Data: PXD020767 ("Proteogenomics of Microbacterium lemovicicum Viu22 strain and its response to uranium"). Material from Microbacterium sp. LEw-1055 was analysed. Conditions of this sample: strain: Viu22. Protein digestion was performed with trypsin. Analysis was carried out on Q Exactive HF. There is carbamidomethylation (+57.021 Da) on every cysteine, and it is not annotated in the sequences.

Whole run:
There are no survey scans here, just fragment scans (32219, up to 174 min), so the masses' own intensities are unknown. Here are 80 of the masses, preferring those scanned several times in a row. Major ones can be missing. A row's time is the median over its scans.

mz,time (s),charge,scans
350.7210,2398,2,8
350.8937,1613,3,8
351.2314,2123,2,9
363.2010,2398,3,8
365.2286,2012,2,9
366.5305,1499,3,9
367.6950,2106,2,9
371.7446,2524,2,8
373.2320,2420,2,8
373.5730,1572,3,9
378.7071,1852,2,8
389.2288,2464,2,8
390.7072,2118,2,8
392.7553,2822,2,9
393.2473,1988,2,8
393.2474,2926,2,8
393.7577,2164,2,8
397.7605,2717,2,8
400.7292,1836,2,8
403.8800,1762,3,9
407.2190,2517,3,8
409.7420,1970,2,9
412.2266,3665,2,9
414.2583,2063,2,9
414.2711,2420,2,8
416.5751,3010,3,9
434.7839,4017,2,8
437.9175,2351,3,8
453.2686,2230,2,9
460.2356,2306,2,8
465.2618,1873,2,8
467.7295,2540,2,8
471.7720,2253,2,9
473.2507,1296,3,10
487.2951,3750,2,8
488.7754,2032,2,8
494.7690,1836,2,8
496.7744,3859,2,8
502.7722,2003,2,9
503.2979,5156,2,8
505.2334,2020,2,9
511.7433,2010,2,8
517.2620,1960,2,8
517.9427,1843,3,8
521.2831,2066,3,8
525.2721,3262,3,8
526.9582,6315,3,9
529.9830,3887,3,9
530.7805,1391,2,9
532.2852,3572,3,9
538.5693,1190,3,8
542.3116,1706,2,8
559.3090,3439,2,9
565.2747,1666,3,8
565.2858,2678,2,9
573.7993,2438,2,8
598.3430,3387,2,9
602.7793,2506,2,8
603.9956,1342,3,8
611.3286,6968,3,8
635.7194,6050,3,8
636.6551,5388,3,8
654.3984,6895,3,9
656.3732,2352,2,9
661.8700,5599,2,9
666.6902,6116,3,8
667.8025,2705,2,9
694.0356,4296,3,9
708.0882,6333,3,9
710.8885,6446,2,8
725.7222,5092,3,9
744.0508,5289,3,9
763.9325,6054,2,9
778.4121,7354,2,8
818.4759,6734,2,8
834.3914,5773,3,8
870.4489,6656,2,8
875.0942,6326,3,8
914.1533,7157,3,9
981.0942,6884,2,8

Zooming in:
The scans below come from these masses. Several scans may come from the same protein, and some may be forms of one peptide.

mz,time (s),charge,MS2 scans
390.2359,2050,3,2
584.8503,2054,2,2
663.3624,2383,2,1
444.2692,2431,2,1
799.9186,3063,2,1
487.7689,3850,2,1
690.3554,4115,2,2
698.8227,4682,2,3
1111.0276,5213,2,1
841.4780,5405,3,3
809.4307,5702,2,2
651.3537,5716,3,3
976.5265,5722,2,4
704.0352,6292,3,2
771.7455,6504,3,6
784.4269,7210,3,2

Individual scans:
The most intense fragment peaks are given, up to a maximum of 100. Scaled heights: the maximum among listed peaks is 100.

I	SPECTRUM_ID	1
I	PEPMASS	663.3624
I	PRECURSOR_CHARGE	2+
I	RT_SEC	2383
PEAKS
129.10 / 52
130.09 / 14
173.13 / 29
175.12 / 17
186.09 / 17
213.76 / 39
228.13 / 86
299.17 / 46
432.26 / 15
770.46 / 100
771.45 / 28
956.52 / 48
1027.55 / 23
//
Peptide candidates:
* LNAAGEPIQGTVR [99%]
What each peak is:
m/z 175.12: y1 +R
m/z 432.26: y4 +GTV
m/z 770.46: y7 +PIQ
m/z 956.52: y9 +GE
m/z 1027.55: y10 +A
m/z 228.13: b2 +LN
m/z 299.17: b3 +A
m/z 186.09: int. NA

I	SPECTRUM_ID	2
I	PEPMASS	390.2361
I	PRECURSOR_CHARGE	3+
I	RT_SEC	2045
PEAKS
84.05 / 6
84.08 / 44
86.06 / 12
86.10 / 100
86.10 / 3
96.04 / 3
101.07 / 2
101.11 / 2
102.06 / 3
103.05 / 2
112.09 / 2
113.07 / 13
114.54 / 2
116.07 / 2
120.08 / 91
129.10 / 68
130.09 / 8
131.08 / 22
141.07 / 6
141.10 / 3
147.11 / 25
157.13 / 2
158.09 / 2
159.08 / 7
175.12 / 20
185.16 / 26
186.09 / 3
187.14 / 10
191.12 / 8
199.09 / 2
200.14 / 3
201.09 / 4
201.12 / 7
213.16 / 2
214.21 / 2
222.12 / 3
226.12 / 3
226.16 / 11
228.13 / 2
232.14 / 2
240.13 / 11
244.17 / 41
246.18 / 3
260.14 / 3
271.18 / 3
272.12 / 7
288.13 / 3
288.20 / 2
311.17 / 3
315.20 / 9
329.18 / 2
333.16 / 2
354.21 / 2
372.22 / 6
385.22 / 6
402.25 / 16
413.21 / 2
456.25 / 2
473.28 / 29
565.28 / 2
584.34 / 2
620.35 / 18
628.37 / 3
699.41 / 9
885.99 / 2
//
Peptide candidates:
* LVEKAEALAPK [99%]
What each peak is:
m/z 147.11: y1 +K
m/z 244.17: y2 +P
m/z 315.20: y3 +A
m/z 628.37: y6 +EAL
m/z 699.41: y7 +A
m/z 213.16: b2 +LV
m/z 129.10: y1-H2O
m/z 130.09: y1-NH3
m/z 226.16: y2-H2O
m/z 185.16: a2
m/z 272.12: int. AEA
m/z 84.05: immonium E-H2O
m/z 84.08: immonium K-NH3
m/z 86.10: immonium L/I
m/z 101.11: immonium K
m/z 102.06: immonium E

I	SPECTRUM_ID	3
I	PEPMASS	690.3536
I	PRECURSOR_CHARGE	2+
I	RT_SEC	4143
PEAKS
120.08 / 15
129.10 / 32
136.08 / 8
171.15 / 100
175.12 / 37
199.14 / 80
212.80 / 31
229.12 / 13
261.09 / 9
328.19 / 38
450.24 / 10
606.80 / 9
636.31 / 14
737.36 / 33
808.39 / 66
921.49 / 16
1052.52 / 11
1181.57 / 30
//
Peptide candidates:
* VVEMLATGEFQR [99%]
What each peak is:
m/z 175.12: y1 +R
m/z 450.24: y3 +FQ
m/z 636.31: y5 +GE
m/z 737.36: y6 +T
m/z 808.39: y7 +A
m/z 921.49: y8 +L
m/z 1052.52: y9 +M
m/z 1181.57: y10 +E
m/z 199.14: b2 +VV
m/z 328.19: b3 +E
m/z 171.15: a2
m/z 229.12: int. VE
m/z 261.09: int. EM
m/z 120.08: immonium F

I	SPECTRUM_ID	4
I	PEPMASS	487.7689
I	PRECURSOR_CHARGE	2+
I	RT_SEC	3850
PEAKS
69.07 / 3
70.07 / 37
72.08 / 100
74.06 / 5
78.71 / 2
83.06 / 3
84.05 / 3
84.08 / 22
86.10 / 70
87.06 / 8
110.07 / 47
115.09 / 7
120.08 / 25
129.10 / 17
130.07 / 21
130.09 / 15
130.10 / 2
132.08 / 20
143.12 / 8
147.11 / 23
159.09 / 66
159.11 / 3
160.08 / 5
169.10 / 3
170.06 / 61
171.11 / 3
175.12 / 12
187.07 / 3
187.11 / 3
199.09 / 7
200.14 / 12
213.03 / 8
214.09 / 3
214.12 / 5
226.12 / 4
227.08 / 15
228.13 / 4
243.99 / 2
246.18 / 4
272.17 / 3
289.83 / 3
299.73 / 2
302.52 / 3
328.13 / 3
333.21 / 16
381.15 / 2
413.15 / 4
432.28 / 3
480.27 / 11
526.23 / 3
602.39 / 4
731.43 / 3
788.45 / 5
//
Peptide candidates:
* WGEGLVSVK [99%]
What each peak is:
m/z 147.11: y1 +K
m/z 246.18: y2 +V
m/z 333.21: y3 +S
m/z 432.28: y4 +V
m/z 602.39: y6 +GL
m/z 731.43: y7 +E
m/z 788.45: y8 +G
m/z 129.10: y1-H2O
m/z 130.09: y1-NH3
m/z 143.12: int. GL-CO
m/z 169.10: int. VS-H2O
m/z 171.11: int. GL
m/z 187.07: int. GE
m/z 187.11: int. VS
m/z 72.08: immonium V
m/z 84.05: immonium E-H2O
m/z 84.08: immonium K-NH3
m/z 86.10: immonium L/I
m/z 159.09: immonium W

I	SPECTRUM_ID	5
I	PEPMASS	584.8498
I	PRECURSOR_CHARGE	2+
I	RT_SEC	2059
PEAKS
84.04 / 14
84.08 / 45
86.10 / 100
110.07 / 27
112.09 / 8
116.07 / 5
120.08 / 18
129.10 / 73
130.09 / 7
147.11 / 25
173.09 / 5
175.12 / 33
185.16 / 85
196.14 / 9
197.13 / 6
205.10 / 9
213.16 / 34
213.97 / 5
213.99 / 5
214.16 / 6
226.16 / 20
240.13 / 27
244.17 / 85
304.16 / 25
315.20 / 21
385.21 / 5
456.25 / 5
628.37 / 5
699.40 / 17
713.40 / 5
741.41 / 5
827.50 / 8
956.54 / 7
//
Same neutral mass as scan 2, in a different charge state and at about the same time. Shared peaks include that scan's b2, y1, y2, y3, y6 and y7.
Peptide candidates:
* LVEKAEALAPK [99%]
What each peak is:
m/z 147.11: y1 +K
m/z 244.17: y2 +P
m/z 315.20: y3 +A
m/z 628.37: y6 +EAL
m/z 699.40: y7 +A
m/z 827.50: y8 +K
m/z 956.54: y9 +E
m/z 213.16: b2 +LV
m/z 741.41: b7
m/z 129.10: y1-H2O
m/z 130.09: y1-NH3
m/z 226.16: y2-H2O
m/z 185.16: a2
m/z 385.21: int. AEAL
m/z 84.04: immonium E-H2O
m/z 84.08: immonium K-NH3
m/z 86.10: immonium L/I

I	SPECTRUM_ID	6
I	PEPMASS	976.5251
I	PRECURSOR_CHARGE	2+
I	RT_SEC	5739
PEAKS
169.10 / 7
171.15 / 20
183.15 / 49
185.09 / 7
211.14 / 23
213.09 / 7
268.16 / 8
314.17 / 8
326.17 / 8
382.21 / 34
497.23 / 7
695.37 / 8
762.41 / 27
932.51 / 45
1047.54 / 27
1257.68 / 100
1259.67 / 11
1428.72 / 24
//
Peptide candidates:
* VVDPLGNPIDGLGTVATTGR [90%]
What each peak is:
m/z 762.41: y8
m/z 932.51: y10 +GL
m/z 1047.54: y11 +D
m/z 1257.68: y13 +PI
m/z 314.17: b3 +VVD
m/z 695.37: b7
m/z 171.15: a2
m/z 183.15: int. PL-CO
m/z 185.09: int. DP-CO
m/z 211.14: int. PL
m/z 213.09: int. DP
m/z 268.16: int. PLG
m/z 326.17: int. DPL
m/z 382.21: int. PLGN

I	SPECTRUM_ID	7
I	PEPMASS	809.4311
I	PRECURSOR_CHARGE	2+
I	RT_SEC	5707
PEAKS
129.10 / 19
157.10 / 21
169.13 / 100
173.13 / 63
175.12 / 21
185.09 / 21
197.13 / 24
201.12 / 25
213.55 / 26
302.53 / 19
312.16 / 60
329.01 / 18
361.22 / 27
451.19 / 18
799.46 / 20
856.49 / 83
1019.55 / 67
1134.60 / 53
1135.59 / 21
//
Peptide candidates:
* SLSPVDYGPILDSVR [98%]
From: Alpha-ketoacid dehydrogenase subunit beta (DC432_11515, A0A147F0U9, Microbacterium testaceum)
What each peak is:
m/z 175.12: y1 +R
m/z 361.22: y3 +SV
m/z 799.46: y7
m/z 856.49: y8 +G
m/z 1019.55: y9 +Y
m/z 201.12: b2 +SL
m/z 173.13: a2
m/z 157.10: int. SP-CO
m/z 169.13: int. PV-CO
m/z 185.09: int. SP
m/z 197.13: int. PV
m/z 312.16: int. PVD

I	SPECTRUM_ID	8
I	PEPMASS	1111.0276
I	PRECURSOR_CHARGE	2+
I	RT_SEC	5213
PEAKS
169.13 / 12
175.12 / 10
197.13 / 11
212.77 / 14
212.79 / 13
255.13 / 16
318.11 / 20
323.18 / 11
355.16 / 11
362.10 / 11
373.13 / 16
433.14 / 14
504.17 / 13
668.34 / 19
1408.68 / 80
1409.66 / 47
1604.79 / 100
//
Peptide candidates:
* ADMDALPVPEQTGLDYASTAR [90%]
What each peak is:
m/z 175.12: y1 +R
m/z 668.34: y6
m/z 1408.68: y13
m/z 1604.79: y15 +PV
m/z 318.11: b3 +ADM
m/z 433.14: b4 +D
m/z 504.17: b5 +A
m/z 169.13: int. PV-CO
m/z 197.13: int. PV
m/z 362.10: int. DMD

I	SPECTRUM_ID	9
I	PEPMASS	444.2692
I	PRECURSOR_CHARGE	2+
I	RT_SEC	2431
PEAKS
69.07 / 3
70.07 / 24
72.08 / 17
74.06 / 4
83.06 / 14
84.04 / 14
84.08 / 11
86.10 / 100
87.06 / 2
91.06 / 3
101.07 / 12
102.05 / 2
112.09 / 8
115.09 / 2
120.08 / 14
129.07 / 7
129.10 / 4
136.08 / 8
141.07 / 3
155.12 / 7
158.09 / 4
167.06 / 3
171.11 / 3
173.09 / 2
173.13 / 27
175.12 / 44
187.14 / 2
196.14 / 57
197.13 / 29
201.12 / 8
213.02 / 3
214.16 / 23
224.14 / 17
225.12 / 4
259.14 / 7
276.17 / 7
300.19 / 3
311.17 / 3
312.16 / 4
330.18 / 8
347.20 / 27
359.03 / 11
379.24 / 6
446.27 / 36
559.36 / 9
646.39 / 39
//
Peptide candidates:
* QLSIVATR [99%]
What each peak is:
m/z 175.12: y1 +R
m/z 276.17: y2 +T
m/z 347.20: y3 +A
m/z 446.27: y4 +V
m/z 559.36: y5 +I
m/z 646.39: y6 +S
m/z 158.09: y1-NH3
m/z 259.14: y2-NH3
m/z 330.18: y3-NH3
m/z 224.14: b2-H2O
m/z 225.12: b2-NH3
m/z 311.17: b3-H2O
m/z 101.07: a1
m/z 214.16: a2
m/z 171.11: int. VA
m/z 173.09: int. AT
m/z 173.13: int. LS-CO
m/z 201.12: int. LS
m/z 300.19: int. SIV
m/z 72.08: immonium V
m/z 74.06: immonium T
m/z 84.04: immonium Q-NH3
m/z 86.10: immonium L/I
m/z 112.09: immonium R-NH3

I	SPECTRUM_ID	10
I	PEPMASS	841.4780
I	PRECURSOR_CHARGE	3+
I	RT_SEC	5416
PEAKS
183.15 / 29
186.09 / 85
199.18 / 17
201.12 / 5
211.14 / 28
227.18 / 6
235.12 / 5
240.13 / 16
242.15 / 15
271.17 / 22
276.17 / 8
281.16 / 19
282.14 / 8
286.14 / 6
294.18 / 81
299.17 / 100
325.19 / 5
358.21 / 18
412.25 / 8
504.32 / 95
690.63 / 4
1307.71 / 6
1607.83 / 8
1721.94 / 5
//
Peptide candidates:
* NALLQTAPHYVRPLETTIPIFK [60%]
What each peak is:
m/z 294.18: y2 +FK
m/z 504.32: y4 +PI
m/z 186.09: b2 +NA
m/z 299.17: b3 +L
m/z 412.25: b4 +L
m/z 276.17: y2-H2O
m/z 281.16: b3-H2O
m/z 282.14: b3-NH3
m/z 271.17: a3
m/z 183.15: int. PL-CO
m/z 199.18: int. LL-CO
m/z 211.14: int. PL
m/z 227.18: int. LL
m/z 235.12: int. PH
m/z 242.15: int. LQ
m/z 358.21: int. PIF

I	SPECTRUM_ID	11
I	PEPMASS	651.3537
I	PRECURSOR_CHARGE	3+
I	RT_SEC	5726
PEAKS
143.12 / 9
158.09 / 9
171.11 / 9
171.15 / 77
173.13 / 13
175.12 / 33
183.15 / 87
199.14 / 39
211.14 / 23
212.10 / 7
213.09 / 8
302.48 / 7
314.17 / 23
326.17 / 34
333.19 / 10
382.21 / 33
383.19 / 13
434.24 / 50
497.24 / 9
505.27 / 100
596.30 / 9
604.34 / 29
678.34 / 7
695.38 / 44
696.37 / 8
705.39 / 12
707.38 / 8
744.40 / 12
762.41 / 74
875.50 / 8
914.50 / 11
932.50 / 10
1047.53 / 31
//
The same neutral mass as scan 6, at another charge and at about the same time. The peaks in common include scan 6's b3, b7, y8 and y11.
Peptide candidates:
* VVDPLGNPIDGLGTVATTGR [99%]
What each peak is:
m/z 175.12: y1 +R
m/z 333.19: y3 +TG
m/z 434.24: y4 +T
m/z 505.27: y5 +A
m/z 604.34: y6 +V
m/z 705.39: y7 +T
m/z 762.41: y8 +G
m/z 1047.53: y11 +DGL
m/z 199.14: b2 +VV
m/z 314.17: b3 +D
m/z 695.38: b7
m/z 158.09: y1-NH3
m/z 744.40: y8-H2O
m/z 914.50: y10-H2O
m/z 678.34: b7-NH3
m/z 171.15: a2
m/z 143.12: int. LG-CO
m/z 171.11: int. LG
m/z 183.15: int. PL-CO
m/z 211.14: int. PL
m/z 212.10: int. NP
m/z 213.09: int. DP
m/z 326.17: int. DPL
m/z 382.21: int. PLGN
m/z 383.19: int. DPLG

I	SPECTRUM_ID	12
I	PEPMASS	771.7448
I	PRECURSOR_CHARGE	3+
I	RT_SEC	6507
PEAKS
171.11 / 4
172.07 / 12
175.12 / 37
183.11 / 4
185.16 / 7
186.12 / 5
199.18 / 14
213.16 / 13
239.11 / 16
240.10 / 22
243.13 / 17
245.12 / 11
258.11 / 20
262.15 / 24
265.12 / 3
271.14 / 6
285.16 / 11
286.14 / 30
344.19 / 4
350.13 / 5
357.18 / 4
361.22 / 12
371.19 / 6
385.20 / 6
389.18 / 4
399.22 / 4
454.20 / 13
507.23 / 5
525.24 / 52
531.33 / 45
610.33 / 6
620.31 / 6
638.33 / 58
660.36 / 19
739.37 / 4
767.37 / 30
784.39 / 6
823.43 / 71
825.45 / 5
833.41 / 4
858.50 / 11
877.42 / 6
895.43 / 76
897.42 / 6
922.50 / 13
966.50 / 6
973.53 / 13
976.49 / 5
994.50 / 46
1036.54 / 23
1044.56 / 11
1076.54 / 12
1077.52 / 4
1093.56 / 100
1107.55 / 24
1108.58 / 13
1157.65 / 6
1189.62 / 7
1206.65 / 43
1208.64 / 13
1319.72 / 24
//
Peptide candidates:
* HTSGAALEQVLIGNVYEGLVSR [99%]
What each peak is:
m/z 175.12: y1 +R
m/z 262.15: y2 +S
m/z 361.22: y3 +V
m/z 531.33: y5 +GL
m/z 660.36: y6 +E
m/z 823.43: y7 +Y
m/z 922.50: y8 +V
m/z 1036.54: y9 +N
m/z 1093.56: y10 +G
m/z 1206.65: y11 +I
m/z 1319.72: y12 +L
m/z 239.11: b2 +HT
m/z 454.20: b5 +SGA
m/z 525.24: b6 +A
m/z 638.33: b7 +L
m/z 767.37: b8 +E
m/z 895.43: b9 +Q
m/z 994.50: b10 +V
m/z 245.12: y2-NH3
m/z 344.19: y3-NH3
m/z 1076.54: y10-NH3
m/z 1189.62: y11-NH3
m/z 507.23: b6-H2O
m/z 620.31: b7-H2O
m/z 877.42: b9-H2O
m/z 976.49: b10-H2O
m/z 610.33: a7
m/z 739.37: a8
m/z 966.50: a10
m/z 171.11: int. IG
m/z 172.07: int. GN
m/z 185.16: int. VL-CO
m/z 213.16: int. VL
m/z 240.10: int. EQ-H2O
m/z 243.13: int. LE
m/z 258.11: int. EQ
m/z 271.14: int. GNV
m/z 285.16: int. IGN
m/z 350.13: int. YEG
m/z 357.18: int. EQV
m/z 371.19: int. LEQ
m/z 385.20: int. AALE
m/z 399.22: int. EGLV

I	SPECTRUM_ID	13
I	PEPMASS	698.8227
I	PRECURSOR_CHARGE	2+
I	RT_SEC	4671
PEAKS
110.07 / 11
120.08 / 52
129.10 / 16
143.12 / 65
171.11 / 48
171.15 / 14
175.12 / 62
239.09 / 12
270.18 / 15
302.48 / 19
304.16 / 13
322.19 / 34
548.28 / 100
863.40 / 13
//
Peptide candidates:
* GLESFAEDPEFR [90%]
What each peak is:
m/z 175.12: y1 +R
m/z 322.19: y2 +F
m/z 548.28: y4 +PE
m/z 863.40: y7 +AED
m/z 171.11: b2 +GL
m/z 143.12: a2
m/z 120.08: immonium F

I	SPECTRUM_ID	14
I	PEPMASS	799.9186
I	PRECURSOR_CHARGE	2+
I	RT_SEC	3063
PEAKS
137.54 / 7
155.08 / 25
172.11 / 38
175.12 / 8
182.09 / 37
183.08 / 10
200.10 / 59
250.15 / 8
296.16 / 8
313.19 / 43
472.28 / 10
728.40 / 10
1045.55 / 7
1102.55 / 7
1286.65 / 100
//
Peptide candidates:
* QAIPSGPGYQQPLSR [99%]
What each peak is:
m/z 175.12: y1 +R
m/z 472.28: y4 +PLS
m/z 728.40: y6 +QQ
m/z 1045.55: y9 +PGY
m/z 1102.55: y10 +G
m/z 1286.65: y12 +PS
m/z 200.10: b2 +QA
m/z 313.19: b3 +I
m/z 182.09: b2-H2O
m/z 183.08: b2-NH3
m/z 296.16: b3-NH3
m/z 172.11: a2
m/z 155.08: int. GP

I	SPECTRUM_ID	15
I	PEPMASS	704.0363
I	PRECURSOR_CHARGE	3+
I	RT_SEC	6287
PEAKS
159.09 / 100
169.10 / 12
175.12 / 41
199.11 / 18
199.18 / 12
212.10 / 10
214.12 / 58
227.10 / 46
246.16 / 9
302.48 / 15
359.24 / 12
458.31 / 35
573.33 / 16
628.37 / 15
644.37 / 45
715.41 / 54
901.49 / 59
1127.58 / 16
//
Peptide candidates:
* VNLGTAALENPEWAADVIAR [99%]
What each peak is:
m/z 175.12: y1 +R
m/z 246.16: y2 +A
m/z 359.24: y3 +I
m/z 458.31: y4 +V
m/z 573.33: y5 +D
m/z 644.37: y6 +A
m/z 715.41: y7 +A
m/z 901.49: y8 +W
m/z 1127.58: y10 +PE
m/z 214.12: b2 +VN
m/z 199.11: int. PE-CO
m/z 212.10: int. NP
m/z 227.10: int. PE
m/z 159.09: immonium W

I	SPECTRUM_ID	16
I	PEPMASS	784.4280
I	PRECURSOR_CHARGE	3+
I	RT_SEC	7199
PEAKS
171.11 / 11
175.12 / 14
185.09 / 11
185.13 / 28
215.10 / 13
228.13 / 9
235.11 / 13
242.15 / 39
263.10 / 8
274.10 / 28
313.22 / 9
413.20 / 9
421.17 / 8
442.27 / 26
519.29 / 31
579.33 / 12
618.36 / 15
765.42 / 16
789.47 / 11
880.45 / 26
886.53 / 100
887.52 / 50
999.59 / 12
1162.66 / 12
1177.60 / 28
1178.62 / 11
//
Peptide candidates:
* LAGVADMGFDVLYLPPIHPIGR [90%]
What each peak is:
m/z 175.12: y1 +R
m/z 442.27: y4 +PIG
m/z 579.33: y5 +H
m/z 789.47: y7 +PI
m/z 886.53: y8 +P
m/z 999.59: y9 +L
m/z 1162.66: y10 +Y
m/z 185.13: b2 +LA
m/z 242.15: b3 +G
m/z 171.11: int. VA
m/z 215.10: int. DV
m/z 228.13: int. AGV
m/z 235.11: int. FD-CO
m/z 263.10: int. FD
Further peaks fit a co-eluting peptide: SADFFDVETYPSIDFVSTGVR [z=3] - b3 274.10, b4 421.17, y5 519.29, y6 618.36, y7 765.42, y8 880.45

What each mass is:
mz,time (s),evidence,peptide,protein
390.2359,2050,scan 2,LVEKAEALAPK,-
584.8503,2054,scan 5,LVEKAEALAPK,-
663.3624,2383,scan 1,LNAAGEPIQGTVR,-
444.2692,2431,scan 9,QLSIVATR,-
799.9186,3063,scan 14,QAIPSGPGYQQPLSR,-
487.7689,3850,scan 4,WGEGLVSVK,-
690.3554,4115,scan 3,VVEMLATGEFQR,-
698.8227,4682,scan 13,GLESFAEDPEFR,-
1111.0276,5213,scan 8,ADMDALPVPEQTGLDYASTAR,-
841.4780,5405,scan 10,NALLQTAPHYVRPLETTIPIFK (uncertain),-
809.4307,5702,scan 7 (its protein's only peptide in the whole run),SLSPVDYGPILDSVR,Alpha-ketoacid dehydrogenase subunit beta (A0A147F0U9) (rests on one peptide)
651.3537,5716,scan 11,VVDPLGNPIDGLGTVATTGR,-
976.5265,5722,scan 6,VVDPLGNPIDGLGTVATTGR,-
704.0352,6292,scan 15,VNLGTAALENPEWAADVIAR,-
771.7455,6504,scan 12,HTSGAALEQVLIGNVYEGLVSR,-
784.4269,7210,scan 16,LAGVADMGFDVLYLPPIHPIGR,-